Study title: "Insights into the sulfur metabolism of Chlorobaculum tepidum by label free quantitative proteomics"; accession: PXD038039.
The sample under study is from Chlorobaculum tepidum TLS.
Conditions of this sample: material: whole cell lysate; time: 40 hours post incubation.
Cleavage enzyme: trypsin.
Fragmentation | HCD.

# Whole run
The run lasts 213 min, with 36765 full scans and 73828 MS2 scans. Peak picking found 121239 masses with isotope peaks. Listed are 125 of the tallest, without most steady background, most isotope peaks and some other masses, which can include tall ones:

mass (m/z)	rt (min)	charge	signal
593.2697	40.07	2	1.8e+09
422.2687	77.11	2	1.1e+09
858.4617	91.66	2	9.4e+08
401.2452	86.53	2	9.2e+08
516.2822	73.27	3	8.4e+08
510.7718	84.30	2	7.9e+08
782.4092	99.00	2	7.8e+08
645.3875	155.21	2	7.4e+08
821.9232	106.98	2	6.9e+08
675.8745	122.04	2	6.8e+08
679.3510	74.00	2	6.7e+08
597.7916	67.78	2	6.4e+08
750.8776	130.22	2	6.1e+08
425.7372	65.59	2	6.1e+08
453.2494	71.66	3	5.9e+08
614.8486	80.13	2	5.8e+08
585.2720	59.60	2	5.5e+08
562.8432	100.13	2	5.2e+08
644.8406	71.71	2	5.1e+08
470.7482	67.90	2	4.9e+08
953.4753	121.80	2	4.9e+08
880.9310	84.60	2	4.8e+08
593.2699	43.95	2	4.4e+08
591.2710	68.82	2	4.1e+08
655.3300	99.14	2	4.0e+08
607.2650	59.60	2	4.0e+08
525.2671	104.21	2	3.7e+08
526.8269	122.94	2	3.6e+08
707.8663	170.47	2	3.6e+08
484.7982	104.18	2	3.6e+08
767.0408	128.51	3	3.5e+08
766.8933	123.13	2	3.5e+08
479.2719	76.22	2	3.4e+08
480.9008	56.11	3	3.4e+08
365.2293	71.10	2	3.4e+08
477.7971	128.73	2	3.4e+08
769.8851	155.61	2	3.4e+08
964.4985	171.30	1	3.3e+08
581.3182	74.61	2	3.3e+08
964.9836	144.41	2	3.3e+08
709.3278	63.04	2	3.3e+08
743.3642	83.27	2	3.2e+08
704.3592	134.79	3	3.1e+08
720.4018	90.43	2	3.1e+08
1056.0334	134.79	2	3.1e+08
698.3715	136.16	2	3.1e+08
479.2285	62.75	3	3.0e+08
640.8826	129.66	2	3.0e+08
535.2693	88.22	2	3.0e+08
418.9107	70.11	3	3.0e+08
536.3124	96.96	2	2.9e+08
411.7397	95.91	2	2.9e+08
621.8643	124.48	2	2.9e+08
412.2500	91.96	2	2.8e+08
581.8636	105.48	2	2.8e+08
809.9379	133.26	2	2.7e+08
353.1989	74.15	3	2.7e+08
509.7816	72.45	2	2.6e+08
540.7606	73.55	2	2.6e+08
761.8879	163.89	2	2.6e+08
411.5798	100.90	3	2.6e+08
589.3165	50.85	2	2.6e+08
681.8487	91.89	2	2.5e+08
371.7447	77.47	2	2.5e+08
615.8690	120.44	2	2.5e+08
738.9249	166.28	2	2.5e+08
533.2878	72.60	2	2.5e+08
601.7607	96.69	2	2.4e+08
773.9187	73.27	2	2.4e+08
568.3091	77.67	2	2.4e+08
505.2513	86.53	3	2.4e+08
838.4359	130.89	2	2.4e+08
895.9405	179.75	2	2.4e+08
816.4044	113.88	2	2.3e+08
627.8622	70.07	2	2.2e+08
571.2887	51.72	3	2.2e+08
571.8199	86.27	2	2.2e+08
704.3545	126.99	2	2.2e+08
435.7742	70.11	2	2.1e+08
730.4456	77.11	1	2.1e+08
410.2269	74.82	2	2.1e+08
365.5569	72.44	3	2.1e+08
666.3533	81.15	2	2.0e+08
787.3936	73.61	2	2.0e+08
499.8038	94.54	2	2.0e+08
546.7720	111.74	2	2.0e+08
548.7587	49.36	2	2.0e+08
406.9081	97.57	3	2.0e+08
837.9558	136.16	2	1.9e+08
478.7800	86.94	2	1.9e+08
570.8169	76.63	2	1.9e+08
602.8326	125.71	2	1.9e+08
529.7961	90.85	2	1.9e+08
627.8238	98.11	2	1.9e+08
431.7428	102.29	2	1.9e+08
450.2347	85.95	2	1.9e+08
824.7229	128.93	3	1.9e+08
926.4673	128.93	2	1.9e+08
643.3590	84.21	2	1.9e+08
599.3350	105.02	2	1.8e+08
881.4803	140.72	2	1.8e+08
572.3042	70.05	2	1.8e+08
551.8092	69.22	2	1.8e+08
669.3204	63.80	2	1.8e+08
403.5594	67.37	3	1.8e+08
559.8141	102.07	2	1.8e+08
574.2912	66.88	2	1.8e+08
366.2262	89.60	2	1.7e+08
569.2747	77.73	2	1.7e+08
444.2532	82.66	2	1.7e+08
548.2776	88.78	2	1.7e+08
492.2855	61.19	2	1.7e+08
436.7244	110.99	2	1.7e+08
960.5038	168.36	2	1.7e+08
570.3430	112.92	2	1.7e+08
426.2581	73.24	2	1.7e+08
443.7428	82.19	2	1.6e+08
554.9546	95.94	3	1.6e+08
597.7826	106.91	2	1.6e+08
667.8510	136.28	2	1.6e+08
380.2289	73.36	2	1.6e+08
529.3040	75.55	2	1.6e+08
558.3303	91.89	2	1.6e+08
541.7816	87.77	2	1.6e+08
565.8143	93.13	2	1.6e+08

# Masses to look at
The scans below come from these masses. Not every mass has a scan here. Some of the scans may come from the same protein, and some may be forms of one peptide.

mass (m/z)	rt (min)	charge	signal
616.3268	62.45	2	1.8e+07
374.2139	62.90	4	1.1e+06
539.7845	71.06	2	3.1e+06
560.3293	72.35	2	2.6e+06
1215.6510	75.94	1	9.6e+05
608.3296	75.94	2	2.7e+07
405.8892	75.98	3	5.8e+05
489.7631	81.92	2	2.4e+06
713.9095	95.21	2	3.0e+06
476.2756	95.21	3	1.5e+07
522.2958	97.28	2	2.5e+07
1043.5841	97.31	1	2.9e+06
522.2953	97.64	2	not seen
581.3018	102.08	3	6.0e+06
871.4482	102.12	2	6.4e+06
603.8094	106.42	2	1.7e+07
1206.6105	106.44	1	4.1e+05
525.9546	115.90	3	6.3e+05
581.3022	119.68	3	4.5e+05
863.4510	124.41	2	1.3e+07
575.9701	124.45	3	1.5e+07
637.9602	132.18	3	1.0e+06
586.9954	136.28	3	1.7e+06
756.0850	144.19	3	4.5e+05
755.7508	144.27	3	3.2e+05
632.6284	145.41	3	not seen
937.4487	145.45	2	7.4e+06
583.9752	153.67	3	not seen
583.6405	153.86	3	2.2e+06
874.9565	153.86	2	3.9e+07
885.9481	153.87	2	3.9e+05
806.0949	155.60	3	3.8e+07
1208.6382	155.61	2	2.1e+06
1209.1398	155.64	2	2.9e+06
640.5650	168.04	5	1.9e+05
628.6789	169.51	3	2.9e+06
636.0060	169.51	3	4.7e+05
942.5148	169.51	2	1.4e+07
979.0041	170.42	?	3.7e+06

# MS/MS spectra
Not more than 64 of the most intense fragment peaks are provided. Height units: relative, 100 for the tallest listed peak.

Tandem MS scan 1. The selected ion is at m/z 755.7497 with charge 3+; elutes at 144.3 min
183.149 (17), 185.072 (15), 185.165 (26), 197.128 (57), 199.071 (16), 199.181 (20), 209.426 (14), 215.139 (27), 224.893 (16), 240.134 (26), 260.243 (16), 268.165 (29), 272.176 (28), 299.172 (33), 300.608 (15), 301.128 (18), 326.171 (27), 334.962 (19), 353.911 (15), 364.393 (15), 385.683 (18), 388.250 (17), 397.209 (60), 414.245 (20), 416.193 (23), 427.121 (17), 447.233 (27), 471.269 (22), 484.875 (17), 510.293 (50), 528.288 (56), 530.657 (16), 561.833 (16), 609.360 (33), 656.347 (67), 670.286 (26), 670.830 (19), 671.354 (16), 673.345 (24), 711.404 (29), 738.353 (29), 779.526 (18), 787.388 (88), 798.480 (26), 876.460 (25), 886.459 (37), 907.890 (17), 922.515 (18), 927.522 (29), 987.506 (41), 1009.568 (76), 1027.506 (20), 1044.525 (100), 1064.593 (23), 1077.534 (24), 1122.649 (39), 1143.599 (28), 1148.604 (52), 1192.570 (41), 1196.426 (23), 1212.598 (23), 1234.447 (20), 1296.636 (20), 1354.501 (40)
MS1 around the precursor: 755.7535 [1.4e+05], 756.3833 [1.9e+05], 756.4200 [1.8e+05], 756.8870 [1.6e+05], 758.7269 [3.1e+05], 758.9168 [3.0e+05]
Proposed sequence: GLQLKSPEGVLVGTVMQGGPAAR, probability 99%
Protein: Serine protease (CT1447, Q8KCH4)
Fragment assignments: 240.134 int. PAA; 299.172 b3; 385.683 y8-17^2; 414.245 y4; 416.193 int. VMQG; 447.233 b9-17^2; 471.269 y5; 528.288 y6; 561.833 b11^2; 656.347 y7; 787.388 y8; 886.459 y9; 987.506 y10; 1009.568 b10; 1027.506 y11-17; 1044.525 y11; 1122.649 b11; 1143.599 y12

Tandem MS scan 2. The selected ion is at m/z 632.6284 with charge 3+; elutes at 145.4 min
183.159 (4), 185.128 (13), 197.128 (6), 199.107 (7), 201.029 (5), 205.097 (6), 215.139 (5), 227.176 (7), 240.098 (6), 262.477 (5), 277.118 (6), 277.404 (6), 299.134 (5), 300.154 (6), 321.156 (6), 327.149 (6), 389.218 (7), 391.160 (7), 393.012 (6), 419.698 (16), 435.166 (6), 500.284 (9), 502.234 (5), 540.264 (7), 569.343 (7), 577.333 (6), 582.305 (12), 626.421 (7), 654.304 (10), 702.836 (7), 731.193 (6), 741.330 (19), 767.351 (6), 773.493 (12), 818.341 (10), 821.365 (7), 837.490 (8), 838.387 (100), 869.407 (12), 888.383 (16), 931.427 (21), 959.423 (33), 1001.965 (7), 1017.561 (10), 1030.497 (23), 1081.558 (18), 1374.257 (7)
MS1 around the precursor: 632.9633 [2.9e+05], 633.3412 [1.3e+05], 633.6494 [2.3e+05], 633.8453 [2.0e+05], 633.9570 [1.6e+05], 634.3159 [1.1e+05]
Proposed sequence: TGGFEGIGFAVPSNMAYR plus a sodium ion in place of a proton (+21.982 Da), site not determined, probability 40%
Protein: Serine protease (CT1447, Q8KCH4), if the peptide is right
Fragment assignments: 197.128 int. VP; 205.097 int. GF; 299.134 int. PSN; 321.156 y2-17; 389.218 int. IGFA; 419.698 y7^2; 540.264 y4; 654.304 y5; 821.365 y7-17; 838.387 y7; 869.407 y16^2; 888.383 b9; 931.427 a10; 959.423 b10

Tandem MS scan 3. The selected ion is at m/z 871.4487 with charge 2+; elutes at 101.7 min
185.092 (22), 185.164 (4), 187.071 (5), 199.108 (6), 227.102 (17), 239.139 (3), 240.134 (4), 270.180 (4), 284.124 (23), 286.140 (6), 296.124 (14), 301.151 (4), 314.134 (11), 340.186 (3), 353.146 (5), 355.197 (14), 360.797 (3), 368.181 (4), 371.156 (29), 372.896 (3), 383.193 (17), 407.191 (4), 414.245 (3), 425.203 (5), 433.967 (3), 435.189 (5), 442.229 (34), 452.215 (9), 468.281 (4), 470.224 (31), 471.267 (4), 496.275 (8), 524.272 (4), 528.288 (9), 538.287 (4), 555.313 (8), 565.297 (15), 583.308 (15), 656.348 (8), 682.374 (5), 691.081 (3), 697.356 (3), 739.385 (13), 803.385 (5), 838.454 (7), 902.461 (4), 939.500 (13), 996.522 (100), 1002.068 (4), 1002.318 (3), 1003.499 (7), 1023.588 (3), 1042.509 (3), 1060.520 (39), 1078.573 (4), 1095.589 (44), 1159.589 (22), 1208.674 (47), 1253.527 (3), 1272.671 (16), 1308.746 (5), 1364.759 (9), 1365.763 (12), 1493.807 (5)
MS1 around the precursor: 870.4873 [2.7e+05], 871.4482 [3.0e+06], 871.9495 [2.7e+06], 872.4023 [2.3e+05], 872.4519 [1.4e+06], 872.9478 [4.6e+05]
Relative to scan 1, this peptide measures about 523.34 Da lighter. The peaks in common include scan 1's y4, y5, y6 and y7.
Proposed sequence: SPEGVLVGTVM(ox)QGGPAAR, probability 99%
Protein: Serine protease (CT1447, Q8KCH4)
Fragment assignments: 185.092 b2; 187.071 int. EG; 199.108 int. PE-28; 227.102 int. PE; 240.134 int. PAA; 270.180 int. GVL; 284.124 int. PEG; 286.140 a3; 296.124 b3-18; 314.134 b3; 353.146 b4-18; 371.156 b4; 383.193 int. PEGV; 414.245 y4; 442.229 a5; 452.215 b5-18; 470.224 b5; 471.267 y5; 496.275 int. PEGVL; 528.288 y6; 555.313 a6; 565.297 b6-18; 583.308 b6; 656.348 y7; 682.374 b7; 739.385 y8-64; 803.385 y8; 838.454 y9-64; 939.500 y10-64; 996.522 y11-64; 1003.499 y10; 1042.509 y11-18; 1060.520 y11; 1095.589 y12-64; 1159.589 y12; 1208.674 y13-64; 1272.671 y13; 1364.759 y15-64; 1365.763 y15-64 isotope; 1493.807 y16-64

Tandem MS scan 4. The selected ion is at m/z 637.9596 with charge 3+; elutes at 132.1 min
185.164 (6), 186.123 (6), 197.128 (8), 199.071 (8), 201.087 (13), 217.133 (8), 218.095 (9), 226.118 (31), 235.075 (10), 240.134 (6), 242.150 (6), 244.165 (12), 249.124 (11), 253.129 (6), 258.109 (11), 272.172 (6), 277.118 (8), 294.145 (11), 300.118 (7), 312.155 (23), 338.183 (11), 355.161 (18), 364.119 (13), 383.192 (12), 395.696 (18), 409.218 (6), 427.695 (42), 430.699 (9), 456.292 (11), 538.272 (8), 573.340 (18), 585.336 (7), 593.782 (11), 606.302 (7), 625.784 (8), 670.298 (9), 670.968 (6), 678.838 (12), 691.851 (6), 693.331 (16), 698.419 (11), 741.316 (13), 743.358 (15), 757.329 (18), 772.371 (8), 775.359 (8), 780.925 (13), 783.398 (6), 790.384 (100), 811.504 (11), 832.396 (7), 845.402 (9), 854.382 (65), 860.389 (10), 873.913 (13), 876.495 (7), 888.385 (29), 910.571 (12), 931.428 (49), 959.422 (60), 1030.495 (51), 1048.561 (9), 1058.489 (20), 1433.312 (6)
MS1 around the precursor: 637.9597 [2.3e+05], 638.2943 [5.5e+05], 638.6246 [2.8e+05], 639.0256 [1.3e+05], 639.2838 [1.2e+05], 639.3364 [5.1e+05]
Proposed sequence: TGGFEGIGFAVPSNM(ox)AYR with a sodium ion in place of a proton (+21.982 Da) (unlocalised), probability 90%
Protein: Serine protease (CT1447, Q8KCH4)
Fragment assignments: 338.183 y2; 395.696 y7-64^2; 409.218 y3; 427.695 y7^2; 606.302 y5-64; 670.298 y5; 693.331 y6-64; 741.316 b8; 743.358 y14-64^2; 757.329 y6; 775.359 y14^2; 790.384 y7-64; 854.382 y7; 860.389 a9; 888.385 b9; 931.428 a10; 959.422 b10; 1030.495 a11; 1058.489 b11

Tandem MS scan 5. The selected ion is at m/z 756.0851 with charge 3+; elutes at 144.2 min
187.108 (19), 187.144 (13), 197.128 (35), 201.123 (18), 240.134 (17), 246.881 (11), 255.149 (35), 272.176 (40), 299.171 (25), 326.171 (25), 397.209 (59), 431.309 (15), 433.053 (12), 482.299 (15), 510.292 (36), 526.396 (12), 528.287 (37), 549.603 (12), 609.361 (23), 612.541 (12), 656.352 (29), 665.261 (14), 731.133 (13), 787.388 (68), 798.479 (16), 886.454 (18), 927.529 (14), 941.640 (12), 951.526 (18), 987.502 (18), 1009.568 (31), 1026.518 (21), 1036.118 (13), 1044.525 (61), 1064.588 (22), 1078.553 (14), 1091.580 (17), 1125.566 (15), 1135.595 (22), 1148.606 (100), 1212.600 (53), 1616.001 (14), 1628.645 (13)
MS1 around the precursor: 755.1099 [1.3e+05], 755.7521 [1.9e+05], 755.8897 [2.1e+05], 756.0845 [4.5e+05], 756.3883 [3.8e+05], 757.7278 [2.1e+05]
Proposed sequence: GLQLKSPEGVLVGTVMQGGPAAR isolated at M+1, probability 90%
Protein: Serine protease (CT1447, Q8KCH4)
Fragment assignments: 240.134 int. PAA; 299.171 b3; 528.287 y6; 656.352 y7; 787.388 y8; 886.454 y9; 987.502 y10; 1009.568 b10; 1026.518 y11-18; 1044.525 y11

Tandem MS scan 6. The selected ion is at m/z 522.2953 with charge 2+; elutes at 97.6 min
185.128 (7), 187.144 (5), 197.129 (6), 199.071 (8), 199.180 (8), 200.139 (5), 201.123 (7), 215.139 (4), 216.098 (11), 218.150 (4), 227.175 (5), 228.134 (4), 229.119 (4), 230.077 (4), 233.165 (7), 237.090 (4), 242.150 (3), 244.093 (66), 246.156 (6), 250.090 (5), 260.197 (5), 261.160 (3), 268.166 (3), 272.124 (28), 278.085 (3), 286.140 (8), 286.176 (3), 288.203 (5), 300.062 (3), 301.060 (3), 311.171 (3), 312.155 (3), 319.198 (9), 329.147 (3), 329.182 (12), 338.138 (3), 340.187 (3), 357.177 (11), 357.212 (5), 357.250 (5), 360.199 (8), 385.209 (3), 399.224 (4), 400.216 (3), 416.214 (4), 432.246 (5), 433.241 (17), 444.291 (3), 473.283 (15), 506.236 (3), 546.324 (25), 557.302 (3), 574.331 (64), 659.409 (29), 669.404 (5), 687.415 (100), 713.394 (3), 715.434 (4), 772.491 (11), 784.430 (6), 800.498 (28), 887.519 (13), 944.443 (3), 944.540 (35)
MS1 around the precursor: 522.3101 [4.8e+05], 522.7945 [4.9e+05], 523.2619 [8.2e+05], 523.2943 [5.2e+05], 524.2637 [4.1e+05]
Proposed sequence: DGAILTLNAR, probability 99%
Protein: Serine protease (CT1447, Q8KCH4)
Fragment assignments: 185.128 int. AI; 187.144 int. LT-28; 197.129 int. LT-18; 199.180 int. IL-28; 200.139 int. LN-28; 215.139 int. LT; 216.098 a3; 227.175 int. IL; 228.134 int. LN; 242.150 int. GAI; 244.093 b3; 246.156 y2; 329.182 a4; 357.177 b4; 360.199 y3; 400.216 int. TLNA; 473.283 y4; 557.302 y5-17; 574.331 y5; 669.404 y6-18; 687.415 y6; 800.498 y7

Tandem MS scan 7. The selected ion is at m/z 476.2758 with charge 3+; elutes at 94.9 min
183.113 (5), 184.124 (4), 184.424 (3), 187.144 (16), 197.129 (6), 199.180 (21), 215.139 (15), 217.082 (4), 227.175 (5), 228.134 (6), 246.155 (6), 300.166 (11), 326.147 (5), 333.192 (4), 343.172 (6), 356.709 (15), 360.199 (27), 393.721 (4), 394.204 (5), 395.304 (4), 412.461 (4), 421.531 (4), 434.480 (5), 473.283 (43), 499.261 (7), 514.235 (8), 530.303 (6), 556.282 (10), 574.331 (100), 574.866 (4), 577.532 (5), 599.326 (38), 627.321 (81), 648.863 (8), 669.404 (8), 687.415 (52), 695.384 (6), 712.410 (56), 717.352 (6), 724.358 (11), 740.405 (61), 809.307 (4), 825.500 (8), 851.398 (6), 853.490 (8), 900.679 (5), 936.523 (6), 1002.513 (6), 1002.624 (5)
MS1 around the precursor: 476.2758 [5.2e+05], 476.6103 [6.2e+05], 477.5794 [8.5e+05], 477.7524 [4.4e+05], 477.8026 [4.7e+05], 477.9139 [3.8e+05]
Compared with scan 6, this peptide measures about 383.23 Da heavier. The peaks in common include scan 6's y2, y3, y4, y5 and y6. Shifted by that mass: that scan's b3 to 627.321 (b6 here), b4 to 740.405 (b7 here).
Proposed sequence: INRDGAILTLNAR, probability 99%
Protein: Serine protease (CT1447, Q8KCH4)
Fragment assignments: 187.144 int. LT-28; 197.129 int. LT-18; 199.180 int. IL-28; 215.139 int. LT; 227.175 int. IL; 228.134 b2; 246.155 y2; 343.172 y3-17; 360.199 y3; 473.283 y4; 499.261 b4; 556.282 b5; 574.331 y5; 599.326 a6; 627.321 b6; 669.404 y6-18; 687.415 y6; 712.410 a7; 740.405 b7; 825.500 a8; 853.490 b8; 936.523 b9-18

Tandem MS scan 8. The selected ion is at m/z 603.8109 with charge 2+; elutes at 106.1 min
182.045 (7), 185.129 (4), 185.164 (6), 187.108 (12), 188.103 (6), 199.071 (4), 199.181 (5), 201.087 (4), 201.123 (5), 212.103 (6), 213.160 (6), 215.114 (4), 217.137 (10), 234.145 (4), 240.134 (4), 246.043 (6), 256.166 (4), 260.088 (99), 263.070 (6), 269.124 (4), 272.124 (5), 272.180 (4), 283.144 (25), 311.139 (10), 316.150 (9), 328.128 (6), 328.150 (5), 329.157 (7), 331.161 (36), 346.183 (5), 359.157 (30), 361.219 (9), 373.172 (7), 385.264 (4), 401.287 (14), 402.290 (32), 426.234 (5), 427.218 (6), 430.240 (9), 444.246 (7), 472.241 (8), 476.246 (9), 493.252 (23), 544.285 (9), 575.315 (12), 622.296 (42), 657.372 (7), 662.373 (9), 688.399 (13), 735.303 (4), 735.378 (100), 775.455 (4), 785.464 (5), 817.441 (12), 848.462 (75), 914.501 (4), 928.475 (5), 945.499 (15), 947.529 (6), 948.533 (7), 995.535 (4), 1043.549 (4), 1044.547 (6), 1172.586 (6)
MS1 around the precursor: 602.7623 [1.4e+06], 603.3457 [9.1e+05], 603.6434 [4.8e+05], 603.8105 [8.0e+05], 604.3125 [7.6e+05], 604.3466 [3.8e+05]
Proposed sequence: SGDVILEFNGR, probability 99%
Protein: Serine protease (CT1447, Q8KCH4)
Fragment assignments: 185.164 int. VI-28; 213.160 int. VI; 215.114 y2-17; 260.088 b3; 272.124 int. GDV; 329.157 y3-17; 331.161 a4; 346.183 y3; 359.157 b4; 444.246 a5; 472.241 b5; 493.252 y4; 622.296 y5; 735.378 y6; 848.462 y7; 947.529 y8; 948.533 y8 isotope; 1044.547 y9-18
Looks chimeric with: YFAAIAEEEKINPASR/3 at m/z 603.65, with 311.139 b2; 430.240 y4; 544.285 y5; 657.372 y6; 785.464 y7; 914.501 y8; 1043.549 y9; 1172.586 y10

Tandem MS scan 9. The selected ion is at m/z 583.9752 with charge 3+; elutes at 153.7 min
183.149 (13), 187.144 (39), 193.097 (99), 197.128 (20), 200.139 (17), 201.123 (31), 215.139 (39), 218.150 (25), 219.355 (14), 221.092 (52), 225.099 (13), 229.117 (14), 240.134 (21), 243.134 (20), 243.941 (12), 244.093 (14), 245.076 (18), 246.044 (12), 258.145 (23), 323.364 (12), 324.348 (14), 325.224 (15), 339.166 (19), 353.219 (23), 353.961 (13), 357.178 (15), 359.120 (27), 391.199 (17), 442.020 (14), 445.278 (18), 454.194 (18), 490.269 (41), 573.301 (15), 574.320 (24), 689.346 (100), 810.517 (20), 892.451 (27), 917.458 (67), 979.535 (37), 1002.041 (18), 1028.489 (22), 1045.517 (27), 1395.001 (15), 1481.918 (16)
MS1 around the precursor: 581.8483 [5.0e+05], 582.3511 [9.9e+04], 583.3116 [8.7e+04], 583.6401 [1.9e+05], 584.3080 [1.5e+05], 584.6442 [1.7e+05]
Proposed sequence: GYLGVTIQDIDENIAK isolated at M+1, probability 99%
Protein: Serine protease (CT1447, Q8KCH4)
Fragment assignments: 187.144 int. TI-28; 193.097 a2; 197.128 int. TI-18; 200.139 y2-18; 201.123 y2-17; 215.139 int. TI; 218.150 y2; 221.092 b2; 229.117 int. DI; 240.134 int. GVT-18; 244.093 int. QD; 245.076 int. DE; 258.145 int. GVT; 357.178 int. IQD; 359.120 int. DEN; 391.199 b4; 445.278 y4; 490.269 b5; 573.301 b6-18; 574.320 y5; 689.346 y6; 917.458 y8; 1028.489 y9-17; 1045.517 y9

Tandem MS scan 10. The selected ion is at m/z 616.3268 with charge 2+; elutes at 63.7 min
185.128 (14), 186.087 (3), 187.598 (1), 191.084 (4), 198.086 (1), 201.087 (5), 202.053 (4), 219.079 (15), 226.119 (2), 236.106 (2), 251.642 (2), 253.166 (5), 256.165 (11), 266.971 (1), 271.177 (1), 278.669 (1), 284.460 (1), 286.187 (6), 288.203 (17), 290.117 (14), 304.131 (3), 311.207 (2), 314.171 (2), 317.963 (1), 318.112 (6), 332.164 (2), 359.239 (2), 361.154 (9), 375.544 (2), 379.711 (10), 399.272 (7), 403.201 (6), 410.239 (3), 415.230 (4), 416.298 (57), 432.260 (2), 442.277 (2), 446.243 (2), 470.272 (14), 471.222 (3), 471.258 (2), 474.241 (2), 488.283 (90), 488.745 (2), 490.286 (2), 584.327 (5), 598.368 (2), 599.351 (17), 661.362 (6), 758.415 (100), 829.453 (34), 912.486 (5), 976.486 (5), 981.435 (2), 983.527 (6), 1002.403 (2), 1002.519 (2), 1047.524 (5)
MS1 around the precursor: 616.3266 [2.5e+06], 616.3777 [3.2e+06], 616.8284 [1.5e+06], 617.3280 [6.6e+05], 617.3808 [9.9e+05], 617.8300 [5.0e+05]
Proposed sequence: IAAM(ox)APGSSAAIR, probability 99%
Protein: Serine protease (CT1447, Q8KCH4)
Fragment assignments: 185.128 b2; 191.084 int. AM(ox)-28; 219.079 int. AM(ox); 226.119 int. APG; 256.165 b3; 271.177 y2-17; 288.203 y2; 290.117 int. AAM(ox); 359.239 y3; 361.154 int. AAM(ox)A; 379.711 y8^2; 403.201 b4; 410.239 b5-64; 415.230 y9^2; 446.243 a5; 471.222 int. PGSSAA; 474.241 b5; 488.745 y10^2; 584.327 prec-64^2; 661.362 y7; 758.415 y8; 829.453 y9; 912.486 y10-64; 976.486 y10; 983.527 y11-64; 1047.524 y11

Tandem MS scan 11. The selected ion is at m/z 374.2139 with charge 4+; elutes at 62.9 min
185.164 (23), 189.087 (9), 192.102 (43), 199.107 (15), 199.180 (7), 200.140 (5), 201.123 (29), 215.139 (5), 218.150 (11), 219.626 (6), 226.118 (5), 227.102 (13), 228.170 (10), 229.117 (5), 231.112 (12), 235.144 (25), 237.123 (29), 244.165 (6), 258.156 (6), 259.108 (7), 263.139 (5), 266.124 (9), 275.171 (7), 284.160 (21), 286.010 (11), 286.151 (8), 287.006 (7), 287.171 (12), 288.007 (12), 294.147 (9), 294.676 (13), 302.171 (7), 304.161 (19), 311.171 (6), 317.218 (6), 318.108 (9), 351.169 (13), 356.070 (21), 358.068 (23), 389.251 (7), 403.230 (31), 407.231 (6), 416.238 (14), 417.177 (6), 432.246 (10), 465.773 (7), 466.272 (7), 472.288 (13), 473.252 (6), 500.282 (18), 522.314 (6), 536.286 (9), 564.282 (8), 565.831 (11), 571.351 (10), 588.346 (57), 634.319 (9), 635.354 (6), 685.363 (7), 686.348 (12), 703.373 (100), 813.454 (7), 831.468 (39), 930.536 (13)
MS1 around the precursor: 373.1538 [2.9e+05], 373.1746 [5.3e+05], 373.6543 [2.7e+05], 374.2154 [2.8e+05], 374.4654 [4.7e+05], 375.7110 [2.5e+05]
Proposed sequence: VYTSLVKN(deam)GKVER, probability 99%
Protein: Serine protease (CT1447, Q8KCH4)
Fragment assignments: 189.087 int. TS; 201.123 int. SL; 228.170 int. VK; 229.117 int. VE; 235.144 a2; 263.139 b2; 284.160 int. TSL-18; 286.151 y2-18; 294.676 y5^2; 302.171 int. TSL; 304.161 y2; 403.230 y3; 407.231 y7-18^2; 416.238 y7^2; 465.773 y8^2; 466.272 y8^2 isotope; 473.252 b9-18^2; 522.314 y9^2; 565.831 y10^2; 588.346 y5; 685.363 y6-18; 686.348 y6-17; 703.373 y6; 813.454 y7-18; 831.468 y7; 930.536 y8

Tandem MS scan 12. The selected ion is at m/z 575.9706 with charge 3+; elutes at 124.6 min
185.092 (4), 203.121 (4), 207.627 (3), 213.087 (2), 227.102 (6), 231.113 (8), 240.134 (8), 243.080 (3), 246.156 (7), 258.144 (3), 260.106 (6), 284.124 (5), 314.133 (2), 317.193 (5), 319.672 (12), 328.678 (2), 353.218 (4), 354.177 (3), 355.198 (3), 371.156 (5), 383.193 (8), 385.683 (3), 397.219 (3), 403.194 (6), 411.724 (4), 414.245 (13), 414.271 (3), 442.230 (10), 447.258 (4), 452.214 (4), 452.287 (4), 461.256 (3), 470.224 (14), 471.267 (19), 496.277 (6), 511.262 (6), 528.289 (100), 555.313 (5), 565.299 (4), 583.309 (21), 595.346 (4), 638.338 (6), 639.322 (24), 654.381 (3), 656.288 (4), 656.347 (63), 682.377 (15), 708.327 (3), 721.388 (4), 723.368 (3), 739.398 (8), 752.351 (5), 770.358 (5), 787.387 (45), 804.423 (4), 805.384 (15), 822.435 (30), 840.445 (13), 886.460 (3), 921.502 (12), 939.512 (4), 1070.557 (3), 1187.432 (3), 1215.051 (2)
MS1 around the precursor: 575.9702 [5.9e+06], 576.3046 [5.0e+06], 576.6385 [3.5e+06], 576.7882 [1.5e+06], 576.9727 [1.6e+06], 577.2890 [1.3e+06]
Against scan 3, this peptide measures about 15.99 Da lighter. Shared peaks include that scan's b4, b5, b6, b7, y4, y5, y6 and y7. Moved by the same mass: scan 3's y8 to 787.387.
Proposed sequence: SPEGVLVGTVMQGGPAAR, probability 99%
Protein: Serine protease (CT1447, Q8KCH4)
Fragment assignments: 185.092 b2; 207.627 y4^2; 227.102 int. PE; 240.134 int. PAA; 246.156 y2; 258.144 int. VGT; 260.106 int. MQ; 284.124 int. PEG; 314.133 b3; 317.193 y3; 328.678 y7^2; 371.156 b4; 383.193 int. PEGV; 385.683 y8-17^2; 397.219 y4-17; 414.245 y4; 442.230 a5; 452.214 b5-18; 470.224 b5; 471.267 y5; 496.277 int. PEGVL; 511.262 y6-17; 528.289 y6; 555.313 a6; 565.299 b6-18; 583.309 b6; 595.346 int. PEGVLV; 639.322 y7-17; 654.381 a7; 656.347 y7; 682.377 b7; 721.388 b8-18; 739.398 b8; 770.358 y8-17; 787.387 y8; 822.435 b9-18; 840.445 b9; 886.460 y9; 921.502 b10-18; 939.512 b10; 1070.557 b11

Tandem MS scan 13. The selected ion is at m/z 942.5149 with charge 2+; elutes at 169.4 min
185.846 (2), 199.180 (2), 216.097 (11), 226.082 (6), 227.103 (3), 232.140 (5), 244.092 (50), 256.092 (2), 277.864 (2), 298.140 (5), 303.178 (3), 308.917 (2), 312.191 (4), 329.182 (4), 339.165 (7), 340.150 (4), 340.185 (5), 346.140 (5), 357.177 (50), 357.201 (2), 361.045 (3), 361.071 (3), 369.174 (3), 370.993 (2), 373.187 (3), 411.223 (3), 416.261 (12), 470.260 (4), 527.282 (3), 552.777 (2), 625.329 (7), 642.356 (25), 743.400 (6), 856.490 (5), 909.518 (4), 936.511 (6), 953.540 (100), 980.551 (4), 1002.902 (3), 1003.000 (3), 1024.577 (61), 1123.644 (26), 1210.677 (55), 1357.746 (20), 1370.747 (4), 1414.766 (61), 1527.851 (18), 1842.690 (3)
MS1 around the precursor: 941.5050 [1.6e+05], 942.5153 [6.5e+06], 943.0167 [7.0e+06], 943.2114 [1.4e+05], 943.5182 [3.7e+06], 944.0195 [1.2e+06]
Proposed sequence: NELLGFSVAPLTPELAGR, probability 99%
Protein: Serine protease (CT1447, Q8KCH4)
Fragment assignments: 216.097 a2; 226.082 b2-18; 227.103 int. PE; 232.140 y2; 244.092 b2; 303.178 y3; 312.191 int. PLT; 329.182 a3; 339.165 b3-18; 340.150 b3-17; 340.185 int. PEL; 357.177 b3; 411.223 int. PELA; 416.261 y4; 470.260 b4; 527.282 b5; 625.329 y6-17; 642.356 y6; 743.400 y7; 856.490 y8; 936.511 y9-17; 953.540 y9; 1024.577 y10; 1123.644 y11; 1210.677 y12; 1357.746 y13; 1414.766 y14; 1527.851 y15

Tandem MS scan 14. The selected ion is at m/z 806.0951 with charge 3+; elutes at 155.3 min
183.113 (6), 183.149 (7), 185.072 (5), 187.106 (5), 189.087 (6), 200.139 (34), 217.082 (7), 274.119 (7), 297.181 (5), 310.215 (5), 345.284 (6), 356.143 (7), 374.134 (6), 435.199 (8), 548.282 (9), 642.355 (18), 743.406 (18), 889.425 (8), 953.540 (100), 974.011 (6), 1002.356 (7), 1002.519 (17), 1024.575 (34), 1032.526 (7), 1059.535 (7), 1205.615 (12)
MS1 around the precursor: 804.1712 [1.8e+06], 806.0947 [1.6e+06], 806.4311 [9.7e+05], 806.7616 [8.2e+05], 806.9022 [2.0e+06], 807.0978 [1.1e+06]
Compared with scan 13, this peptide measures about 532.25 Da heavier. The peaks in common include that scan's y6, y7, y9 and y10. Moved by the same mass: scan 13's b3 to 889.425 (b8 here), b4 to 1002.519 (b9 here), b5 to 1059.535 (b10 here).
Proposed sequence: STESKNELLGFSVAPLTPELAGR, probability 90%
Protein: Serine protease (CT1447, Q8KCH4)
Fragment assignments: 187.106 int. SV; 189.087 b2; 217.082 int. ES; 642.355 y6; 743.406 y7; 889.425 b8; 953.540 y9; 1002.519 b9; 1024.575 y10; 1059.535 b10

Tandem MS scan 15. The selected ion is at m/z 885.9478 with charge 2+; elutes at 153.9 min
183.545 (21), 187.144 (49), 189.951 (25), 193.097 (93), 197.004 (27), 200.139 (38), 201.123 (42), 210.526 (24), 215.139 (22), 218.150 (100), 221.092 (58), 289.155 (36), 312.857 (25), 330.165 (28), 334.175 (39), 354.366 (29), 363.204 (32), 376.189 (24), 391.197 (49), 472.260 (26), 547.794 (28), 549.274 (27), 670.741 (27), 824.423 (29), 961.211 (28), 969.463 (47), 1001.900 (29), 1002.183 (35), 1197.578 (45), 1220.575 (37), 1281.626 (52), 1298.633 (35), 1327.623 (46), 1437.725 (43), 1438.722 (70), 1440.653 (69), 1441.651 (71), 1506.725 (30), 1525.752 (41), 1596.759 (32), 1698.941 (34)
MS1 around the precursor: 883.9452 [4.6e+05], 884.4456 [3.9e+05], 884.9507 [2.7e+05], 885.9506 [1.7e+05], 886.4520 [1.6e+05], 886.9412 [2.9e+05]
Proposed sequence: GYLGVTIQDIDENIAK and a sodium ion in place of a proton (+21.982 Da), position not fixed by the fragments, probability 90%
Protein: Serine protease (CT1447, Q8KCH4)
Fragment assignments: 187.144 int. TI-28; 193.097 a2; 200.139 y2-18; 201.123 y2-17; 215.139 int. TI; 218.150 y2; 221.092 b2; 334.175 b3; 363.204 a4; 391.197 b4; 472.260 b5-18; 969.463 b9; 1197.578 b11; 1281.626 y11; 1437.725 y13; 1438.722 y13 isotope; 1440.653 b13; 1441.651 b13 isotope

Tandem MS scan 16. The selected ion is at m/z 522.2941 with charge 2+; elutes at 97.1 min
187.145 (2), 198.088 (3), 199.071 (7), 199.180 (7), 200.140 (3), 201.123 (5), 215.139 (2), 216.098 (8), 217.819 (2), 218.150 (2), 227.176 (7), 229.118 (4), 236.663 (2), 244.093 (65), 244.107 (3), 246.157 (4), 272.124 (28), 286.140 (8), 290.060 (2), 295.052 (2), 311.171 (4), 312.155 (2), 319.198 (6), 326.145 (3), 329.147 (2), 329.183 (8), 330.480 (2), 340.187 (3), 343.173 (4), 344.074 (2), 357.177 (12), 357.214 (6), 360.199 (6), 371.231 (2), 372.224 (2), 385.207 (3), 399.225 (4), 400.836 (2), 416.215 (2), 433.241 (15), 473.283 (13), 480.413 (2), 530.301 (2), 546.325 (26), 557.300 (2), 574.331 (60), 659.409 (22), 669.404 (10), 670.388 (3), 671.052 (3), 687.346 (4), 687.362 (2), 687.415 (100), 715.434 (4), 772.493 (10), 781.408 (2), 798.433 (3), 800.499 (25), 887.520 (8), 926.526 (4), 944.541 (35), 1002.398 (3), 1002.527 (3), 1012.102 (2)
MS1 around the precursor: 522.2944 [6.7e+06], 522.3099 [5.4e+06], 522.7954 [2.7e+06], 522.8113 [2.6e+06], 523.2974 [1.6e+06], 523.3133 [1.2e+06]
Same precursor as scan 6. Shared peaks include that scan's b3, b4, y2, y3, y4, y5, y6 and y7.
Proposed sequence: DGAILTLNAR, probability 99%
Protein: Serine protease (CT1447, Q8KCH4)
Fragment assignments: 187.145 int. LT-28; 199.180 int. IL-28; 215.139 int. LT; 216.098 a3; 227.176 int. IL; 244.093 b3; 246.157 y2; 329.183 a4; 343.173 y3-17; 357.177 b4; 360.199 y3; 473.283 y4; 557.300 y5-17; 574.331 y5; 669.404 y6-18; 670.388 y6-17; 687.415 y6; 781.408 b8-17; 798.433 b8; 800.499 y7
Looks chimeric with: VGDLLLNTAK/2 at m/z 522.31, with 218.150 y2; 272.124 b3; 319.198 y3; 385.207 b4; 433.241 y4; 546.325 y5; 659.409 y6; 772.493 y7; 887.520 y8; 944.541 y9

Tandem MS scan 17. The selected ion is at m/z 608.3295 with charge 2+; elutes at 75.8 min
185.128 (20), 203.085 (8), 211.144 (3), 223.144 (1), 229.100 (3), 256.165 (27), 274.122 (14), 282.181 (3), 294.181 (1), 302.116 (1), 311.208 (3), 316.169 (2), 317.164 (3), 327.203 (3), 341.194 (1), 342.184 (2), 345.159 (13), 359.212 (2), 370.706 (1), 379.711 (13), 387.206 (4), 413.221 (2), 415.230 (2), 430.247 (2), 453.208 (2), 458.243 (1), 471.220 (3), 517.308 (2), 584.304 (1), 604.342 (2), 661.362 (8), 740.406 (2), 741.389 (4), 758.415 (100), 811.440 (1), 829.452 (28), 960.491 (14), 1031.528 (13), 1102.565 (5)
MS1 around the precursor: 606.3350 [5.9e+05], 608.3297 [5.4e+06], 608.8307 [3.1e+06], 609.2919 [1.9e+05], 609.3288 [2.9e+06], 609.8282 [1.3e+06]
Compared with scan 10, the neutral mass is about 15.99 Da lighter. Recurring here: scan 10's b2, b3, y7, y8, y8^2, y9 and y9^2. Shifted by that mass: scan 10's b4 to 387.206, b5 to 458.243, y10 to 960.491, y11 to 1031.528.
Proposed sequence: IAAMAPGSSAAIR, probability 99%
Protein: Serine protease (CT1447, Q8KCH4)
Fragment assignments: 185.128 b2; 203.085 int. AM; 256.165 b3; 274.122 int. AAM; 345.159 int. AAMA; 359.212 a4; 370.706 y8-18^2; 379.711 y8^2; 387.206 b4; 415.230 y9^2; 430.247 a5; 458.243 b5; 471.220 int. PGSSAA; 517.308 y5; 604.342 y6; 661.362 y7; 740.406 y8-18; 741.389 y8-17; 758.415 y8; 811.440 y9-18; 829.452 y9; 960.491 y10; 1031.528 y11; 1102.565 y12

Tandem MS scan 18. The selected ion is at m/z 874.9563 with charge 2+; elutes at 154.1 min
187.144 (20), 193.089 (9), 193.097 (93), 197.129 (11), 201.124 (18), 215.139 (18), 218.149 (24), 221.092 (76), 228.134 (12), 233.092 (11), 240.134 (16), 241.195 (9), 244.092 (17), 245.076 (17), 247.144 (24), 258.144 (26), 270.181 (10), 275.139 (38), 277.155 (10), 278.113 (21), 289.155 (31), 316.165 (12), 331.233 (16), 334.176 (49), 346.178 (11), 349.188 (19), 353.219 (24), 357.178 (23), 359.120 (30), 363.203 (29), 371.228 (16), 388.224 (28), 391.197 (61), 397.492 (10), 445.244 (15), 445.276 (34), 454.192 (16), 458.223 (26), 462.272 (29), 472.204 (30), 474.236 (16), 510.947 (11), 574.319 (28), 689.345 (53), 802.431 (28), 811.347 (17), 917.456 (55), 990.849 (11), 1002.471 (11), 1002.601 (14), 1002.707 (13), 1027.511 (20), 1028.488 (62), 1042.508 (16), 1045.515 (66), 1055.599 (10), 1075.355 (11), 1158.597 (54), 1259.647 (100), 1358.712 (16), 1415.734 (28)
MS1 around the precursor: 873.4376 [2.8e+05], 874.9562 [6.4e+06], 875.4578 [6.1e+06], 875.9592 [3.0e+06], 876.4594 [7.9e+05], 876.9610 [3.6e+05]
Against scan 15, this peptide measures about 21.98 Da lighter. Recurring here: scan 15's b2, b3, b4 and y2. Moved by the same mass: that scan's y11 to 1259.647, y13 to 1415.734.
Proposed sequence: GYLGVTIQDIDENIAK, probability 99%
Protein: Serine protease (CT1447, Q8KCH4)
Fragment assignments: 187.144 int. TI-28; 193.097 a2; 197.129 int. TI-18; 201.124 y2-17; 215.139 int. TI; 218.149 y2; 221.092 b2; 228.134 int. NI; 240.134 int. GVT-18; 244.092 int. QD; 245.076 int. DE; 258.144 int. GVT; 270.181 int. LGV; 277.155 int. YL; 316.165 b3-18; 331.233 y3; 334.176 b3; 357.178 int. IQD; 359.120 int. DEN; 363.203 a4; 371.228 int. LGVT; 391.197 b4; 445.276 y4; 458.223 int. TIQD; 472.204 int. QDID; 574.319 y5; 689.345 y6; 802.431 y7; 917.456 y8; 1027.511 y9-18; 1028.488 y9-17; 1045.515 y9; 1158.597 y10; 1259.647 y11; 1358.712 y12; 1415.734 y13

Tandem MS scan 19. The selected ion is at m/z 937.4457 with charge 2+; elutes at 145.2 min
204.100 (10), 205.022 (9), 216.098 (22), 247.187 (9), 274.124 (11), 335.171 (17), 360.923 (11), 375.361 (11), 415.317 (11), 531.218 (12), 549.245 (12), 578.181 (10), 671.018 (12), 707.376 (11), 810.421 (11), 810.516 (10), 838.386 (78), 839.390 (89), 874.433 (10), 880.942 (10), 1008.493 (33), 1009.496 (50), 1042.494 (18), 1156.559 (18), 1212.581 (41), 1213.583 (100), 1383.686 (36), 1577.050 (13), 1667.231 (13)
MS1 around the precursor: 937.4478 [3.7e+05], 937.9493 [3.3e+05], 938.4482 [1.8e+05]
Proposed sequence: TGGFEGIGFAVPSNMAYR, probability 60%
Protein: Serine protease (CT1447, Q8KCH4), if the peptide is right
Fragment assignments: 216.098 b3; 531.218 b6-18; 838.386 y7; 1008.493 y9; 1212.581 y11

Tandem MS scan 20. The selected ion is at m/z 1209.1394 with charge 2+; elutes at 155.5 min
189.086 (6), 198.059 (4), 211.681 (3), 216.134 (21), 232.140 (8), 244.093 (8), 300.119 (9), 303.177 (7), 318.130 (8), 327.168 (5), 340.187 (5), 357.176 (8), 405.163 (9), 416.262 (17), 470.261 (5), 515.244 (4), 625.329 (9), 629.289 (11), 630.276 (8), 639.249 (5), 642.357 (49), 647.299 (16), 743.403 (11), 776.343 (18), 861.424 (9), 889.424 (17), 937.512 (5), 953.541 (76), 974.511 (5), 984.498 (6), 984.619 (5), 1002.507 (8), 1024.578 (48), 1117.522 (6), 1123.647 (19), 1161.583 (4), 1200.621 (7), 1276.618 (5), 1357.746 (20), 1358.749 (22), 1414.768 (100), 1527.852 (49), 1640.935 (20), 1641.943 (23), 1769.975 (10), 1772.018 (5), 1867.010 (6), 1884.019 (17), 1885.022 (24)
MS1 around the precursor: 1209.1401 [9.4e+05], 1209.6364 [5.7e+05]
Proposed sequence: STESKNELLGFSVAPLTPELAGR isolated at M+1, probability 99%
Protein: Serine protease (CT1447, Q8KCH4)
Fragment assignments: 189.086 b2; 216.134 int. SK; 232.140 y2; 244.093 int. NE; 300.119 b3-18; 303.177 y3; 318.130 b3; 340.187 int. PEL; 357.176 int. NEL; 405.163 b4; 416.262 y4; 470.261 int. NELL; 515.244 b5-18; 625.329 y6-17; 629.289 b6-18; 630.276 b6-17; 642.357 y6; 647.299 b6; 743.403 y7; 776.343 b7; 889.424 b8; 953.541 y9; 974.511 a9; 984.498 b9-18; 1002.507 b9; 1024.578 y10; 1123.647 y11; 1357.746 y13; 1358.749 y13 isotope; 1414.768 y14; 1527.852 y15; 1640.935 y16; 1641.943 y16 isotope; 1769.975 y17; 1867.010 y18-17; 1884.019 y18; 1885.022 y18 isotope

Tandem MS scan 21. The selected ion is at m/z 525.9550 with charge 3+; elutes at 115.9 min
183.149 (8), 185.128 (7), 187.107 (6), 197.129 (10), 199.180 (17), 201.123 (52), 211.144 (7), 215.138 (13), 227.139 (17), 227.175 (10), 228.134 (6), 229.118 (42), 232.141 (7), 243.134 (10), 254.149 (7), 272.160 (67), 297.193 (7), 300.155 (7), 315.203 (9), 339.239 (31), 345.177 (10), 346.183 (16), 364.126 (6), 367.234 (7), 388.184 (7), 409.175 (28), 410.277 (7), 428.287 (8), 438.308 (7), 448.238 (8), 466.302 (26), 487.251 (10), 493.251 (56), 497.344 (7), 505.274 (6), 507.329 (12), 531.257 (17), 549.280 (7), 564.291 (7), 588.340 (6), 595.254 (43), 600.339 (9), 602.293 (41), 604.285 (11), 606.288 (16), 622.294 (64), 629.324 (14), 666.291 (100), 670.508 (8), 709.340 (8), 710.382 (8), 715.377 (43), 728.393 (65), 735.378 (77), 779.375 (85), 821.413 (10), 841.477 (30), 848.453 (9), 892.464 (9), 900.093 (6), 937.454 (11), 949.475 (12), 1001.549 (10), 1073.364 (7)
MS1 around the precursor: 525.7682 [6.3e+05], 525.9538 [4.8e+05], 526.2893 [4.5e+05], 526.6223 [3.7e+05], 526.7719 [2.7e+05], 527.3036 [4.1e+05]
Against scan 8, this peptide measures about 369.24 Da heavier. Recurring here: scan 8's y3, y4, y5 and y6. Moved by the same mass: that scan's b3 to 629.324 (b7 here), b4 to 728.393 (b8 here), b5 to 841.477 (b9 here).
Proposed sequence: AGLKSGDVILEFNGR, probability 99%
Protein: Serine protease (CT1447, Q8KCH4)
Fragment assignments: 232.141 y2; 346.183 y3; 388.184 int. KSGD; 493.251 y4; 604.285 y5-18; 622.294 y5; 629.324 b7; 710.382 b8-18; 728.393 b8; 735.378 y6; 841.477 b9
Looks chimeric with: TGLLAWM(ox)DK/2 at m/z 525.77, with 272.160 b3; 409.175 y3; 595.254 y4; 666.291 y5; 779.375 y6; 892.464 y7; 949.475 y8

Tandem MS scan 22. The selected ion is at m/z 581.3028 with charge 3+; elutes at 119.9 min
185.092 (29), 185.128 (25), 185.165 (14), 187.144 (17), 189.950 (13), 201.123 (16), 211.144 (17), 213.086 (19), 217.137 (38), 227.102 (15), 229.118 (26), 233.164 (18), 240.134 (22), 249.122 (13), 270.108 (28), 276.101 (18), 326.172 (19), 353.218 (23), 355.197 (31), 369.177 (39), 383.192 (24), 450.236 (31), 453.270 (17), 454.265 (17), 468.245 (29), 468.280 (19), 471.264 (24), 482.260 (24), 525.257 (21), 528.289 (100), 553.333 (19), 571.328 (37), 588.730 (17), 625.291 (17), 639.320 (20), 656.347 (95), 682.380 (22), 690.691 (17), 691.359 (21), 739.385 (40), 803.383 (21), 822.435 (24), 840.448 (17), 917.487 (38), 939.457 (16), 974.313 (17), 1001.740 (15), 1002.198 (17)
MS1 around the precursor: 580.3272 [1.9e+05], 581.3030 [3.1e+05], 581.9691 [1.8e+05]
Same neutral mass as scan 3, in a different charge state, but 18 min later. Shared peaks include scan 3's b2, b7, y5, y6, y7 and y8.
Proposed sequence: SPEGVLVGTVM(ox)QGGPAAR, probability 90%
Protein: Serine protease (CT1447, Q8KCH4)
Fragment assignments: 185.092 b2; 240.134 int. PAA; 383.192 int. PEGV; 471.264 y5; 528.289 y6; 639.320 y7-17; 656.347 y7; 682.380 b7; 739.385 y8-64; 803.383 y8; 822.435 b9-18; 840.448 b9

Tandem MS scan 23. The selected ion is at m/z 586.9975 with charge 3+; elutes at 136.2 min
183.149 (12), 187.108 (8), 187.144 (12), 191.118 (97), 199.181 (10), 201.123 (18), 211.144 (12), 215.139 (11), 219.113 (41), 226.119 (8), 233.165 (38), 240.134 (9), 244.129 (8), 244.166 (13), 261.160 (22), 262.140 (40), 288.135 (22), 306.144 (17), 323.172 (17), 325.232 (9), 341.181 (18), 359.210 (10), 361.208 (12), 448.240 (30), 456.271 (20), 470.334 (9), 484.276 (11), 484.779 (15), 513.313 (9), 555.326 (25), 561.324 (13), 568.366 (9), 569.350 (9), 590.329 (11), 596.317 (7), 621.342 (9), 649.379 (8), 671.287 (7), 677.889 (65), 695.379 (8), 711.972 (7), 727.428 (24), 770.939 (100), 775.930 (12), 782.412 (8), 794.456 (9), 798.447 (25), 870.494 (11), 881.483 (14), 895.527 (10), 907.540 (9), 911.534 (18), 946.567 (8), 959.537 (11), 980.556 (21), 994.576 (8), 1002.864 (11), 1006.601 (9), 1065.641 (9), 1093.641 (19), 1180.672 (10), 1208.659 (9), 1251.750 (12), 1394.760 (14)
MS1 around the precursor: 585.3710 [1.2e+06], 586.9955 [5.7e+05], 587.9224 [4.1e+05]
Proposed sequence: AFSVGLRPGDVVISVDK, probability 99%
Protein: Serine protease (CT1447, Q8KCH4)
Fragment assignments: 187.108 int. SV; 191.118 a2; 201.123 int. IS; 219.113 b2; 244.129 y2-18; 262.140 y2; 288.135 b3-18; 306.144 b3; 361.208 y3; 448.240 y4; 561.324 y5; 649.379 y12^2; 677.889 y13^2; 727.428 y14^2; 770.939 y15^2

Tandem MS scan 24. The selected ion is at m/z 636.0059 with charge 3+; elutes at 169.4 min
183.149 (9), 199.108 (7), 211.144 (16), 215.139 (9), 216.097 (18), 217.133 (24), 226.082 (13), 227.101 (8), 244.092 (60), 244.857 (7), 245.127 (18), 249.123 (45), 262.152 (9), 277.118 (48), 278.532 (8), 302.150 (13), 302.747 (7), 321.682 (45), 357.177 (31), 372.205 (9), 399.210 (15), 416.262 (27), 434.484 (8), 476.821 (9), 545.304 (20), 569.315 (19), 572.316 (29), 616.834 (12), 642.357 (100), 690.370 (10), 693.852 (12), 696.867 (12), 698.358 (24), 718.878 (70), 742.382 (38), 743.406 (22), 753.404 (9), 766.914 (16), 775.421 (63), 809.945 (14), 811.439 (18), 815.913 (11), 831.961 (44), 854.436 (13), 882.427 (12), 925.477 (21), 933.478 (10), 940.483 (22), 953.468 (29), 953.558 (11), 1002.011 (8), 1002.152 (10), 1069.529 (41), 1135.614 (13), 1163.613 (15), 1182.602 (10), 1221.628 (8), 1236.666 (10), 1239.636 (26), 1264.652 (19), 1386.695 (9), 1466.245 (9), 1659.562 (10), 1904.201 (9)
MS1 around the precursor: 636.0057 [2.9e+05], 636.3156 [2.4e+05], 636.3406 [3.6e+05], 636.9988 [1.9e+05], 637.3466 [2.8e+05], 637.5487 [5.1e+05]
Proposed sequence: no peptide assigned

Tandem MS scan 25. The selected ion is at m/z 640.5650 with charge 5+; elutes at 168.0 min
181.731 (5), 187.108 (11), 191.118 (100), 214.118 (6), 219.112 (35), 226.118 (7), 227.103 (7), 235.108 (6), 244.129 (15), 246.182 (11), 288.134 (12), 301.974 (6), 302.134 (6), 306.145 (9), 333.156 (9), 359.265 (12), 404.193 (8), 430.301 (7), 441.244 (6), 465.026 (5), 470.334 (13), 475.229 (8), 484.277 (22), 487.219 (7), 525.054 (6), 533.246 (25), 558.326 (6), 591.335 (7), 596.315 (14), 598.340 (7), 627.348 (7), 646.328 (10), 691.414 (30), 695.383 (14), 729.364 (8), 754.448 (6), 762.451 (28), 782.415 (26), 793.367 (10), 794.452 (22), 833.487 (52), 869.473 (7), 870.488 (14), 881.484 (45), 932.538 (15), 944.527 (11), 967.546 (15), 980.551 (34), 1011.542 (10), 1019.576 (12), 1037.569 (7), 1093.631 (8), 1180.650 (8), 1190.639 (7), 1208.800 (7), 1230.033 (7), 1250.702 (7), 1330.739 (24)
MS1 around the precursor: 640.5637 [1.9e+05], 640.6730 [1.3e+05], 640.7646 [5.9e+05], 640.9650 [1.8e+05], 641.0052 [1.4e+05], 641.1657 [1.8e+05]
Proposed sequence: AFSVGLRPGDVVISVDKKPVDSVAAFNAIVK, probability 90%
Protein: Serine protease (CT1447, Q8KCH4)
Fragment assignments: 187.108 int. SV; 191.118 a2; 219.112 b2; 235.108 int. FS; 244.129 int. DK; 246.182 y2; 288.134 b3-18; 302.134 int. SVD; 306.145 b3; 333.156 int. AFN; 359.265 y3; 404.193 int. AAFN; 430.301 y4; 691.414 y6; 762.451 y7; 833.487 y8; 944.527 y18^2; 1180.650 b12-18; 1330.739 y13

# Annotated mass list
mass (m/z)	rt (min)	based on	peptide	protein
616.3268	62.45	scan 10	IAAM(ox)APGSSAAIR	Serine protease (Q8KCH4)
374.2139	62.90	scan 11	VYTSLVKN(deam)GKVER	Serine protease (Q8KCH4)
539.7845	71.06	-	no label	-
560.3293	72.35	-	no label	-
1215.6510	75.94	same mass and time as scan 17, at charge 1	IAAMAPGSSAAIR	Serine protease (Q8KCH4)
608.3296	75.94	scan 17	IAAMAPGSSAAIR	Serine protease (Q8KCH4)
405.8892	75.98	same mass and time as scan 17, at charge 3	IAAMAPGSSAAIR	Serine protease (Q8KCH4)
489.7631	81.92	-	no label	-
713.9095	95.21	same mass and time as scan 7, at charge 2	INRDGAILTLNAR	Serine protease (Q8KCH4)
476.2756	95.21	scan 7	INRDGAILTLNAR	Serine protease (Q8KCH4)
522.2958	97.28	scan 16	DGAILTLNAR	Serine protease (Q8KCH4)
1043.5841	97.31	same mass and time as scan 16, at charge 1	DGAILTLNAR	Serine protease (Q8KCH4)
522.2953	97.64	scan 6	DGAILTLNAR	Serine protease (Q8KCH4)
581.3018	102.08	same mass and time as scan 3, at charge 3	SPEGVLVGTVM(ox)QGGPAAR	Serine protease (Q8KCH4)
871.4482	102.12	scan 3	SPEGVLVGTVM(ox)QGGPAAR	Serine protease (Q8KCH4)
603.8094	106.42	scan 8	SGDVILEFNGR	Serine protease (Q8KCH4)
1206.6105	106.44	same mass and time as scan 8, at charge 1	SGDVILEFNGR	Serine protease (Q8KCH4)
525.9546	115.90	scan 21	AGLKSGDVILEFNGR	Serine protease (Q8KCH4)
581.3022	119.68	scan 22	SPEGVLVGTVM(ox)QGGPAAR	Serine protease (Q8KCH4)
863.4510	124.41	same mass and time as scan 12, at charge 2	SPEGVLVGTVMQGGPAAR	Serine protease (Q8KCH4)
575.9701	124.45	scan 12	SPEGVLVGTVMQGGPAAR	Serine protease (Q8KCH4)
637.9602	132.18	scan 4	TGGFEGIGFAVPSNM(ox)AYR plus a sodium ion in place of a proton (+21.982 Da), site not determined	Serine protease (Q8KCH4)
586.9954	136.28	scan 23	AFSVGLRPGDVVISVDK	Serine protease (Q8KCH4)
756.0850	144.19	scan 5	GLQLKSPEGVLVGTVMQGGPAAR isolated at M+1	Serine protease (Q8KCH4)
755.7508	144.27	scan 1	GLQLKSPEGVLVGTVMQGGPAAR	Serine protease (Q8KCH4)
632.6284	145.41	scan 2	TGGFEGIGFAVPSNMAYR, carrying a sodium ion in place of a proton (+21.982 Da) at an undetermined site (only a guess)	Serine protease (Q8KCH4), if the peptide is right
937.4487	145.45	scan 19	TGGFEGIGFAVPSNMAYR (uncertain)	Serine protease (Q8KCH4), if the peptide is right
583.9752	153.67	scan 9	GYLGVTIQDIDENIAK isolated at M+1	Serine protease (Q8KCH4)
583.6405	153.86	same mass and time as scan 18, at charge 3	GYLGVTIQDIDENIAK	Serine protease (Q8KCH4)
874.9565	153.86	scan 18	GYLGVTIQDIDENIAK	Serine protease (Q8KCH4)
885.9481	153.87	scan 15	GYLGVTIQDIDENIAK + a sodium ion in place of a proton (+21.982 Da) (site open)	Serine protease (Q8KCH4)
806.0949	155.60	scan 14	STESKNELLGFSVAPLTPELAGR	Serine protease (Q8KCH4)
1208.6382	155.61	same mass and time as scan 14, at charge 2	STESKNELLGFSVAPLTPELAGR	Serine protease (Q8KCH4)
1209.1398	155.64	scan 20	STESKNELLGFSVAPLTPELAGR isolated at M+1	Serine protease (Q8KCH4)
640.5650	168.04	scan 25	AFSVGLRPGDVVISVDKKPVDSVAAFNAIVK	Serine protease (Q8KCH4)
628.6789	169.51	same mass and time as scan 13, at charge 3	NELLGFSVAPLTPELAGR	Serine protease (Q8KCH4)
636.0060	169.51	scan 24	no label	-
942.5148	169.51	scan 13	NELLGFSVAPLTPELAGR	Serine protease (Q8KCH4)
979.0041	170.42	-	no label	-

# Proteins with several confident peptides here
- Scans 1, 3, 4, 5, 6, 7, 8, 9, 10, 11, 12, 13, 14, 15, 16, 17, 18, 20, 21, 22, 23 and 25: 14 peptides of Serine protease (CT1447, Q8KCH4). These scans cover residues 272-356, 368-393, 407-429 and 450-480 of its 505 residues. Scans 2 and 19 may belong here too.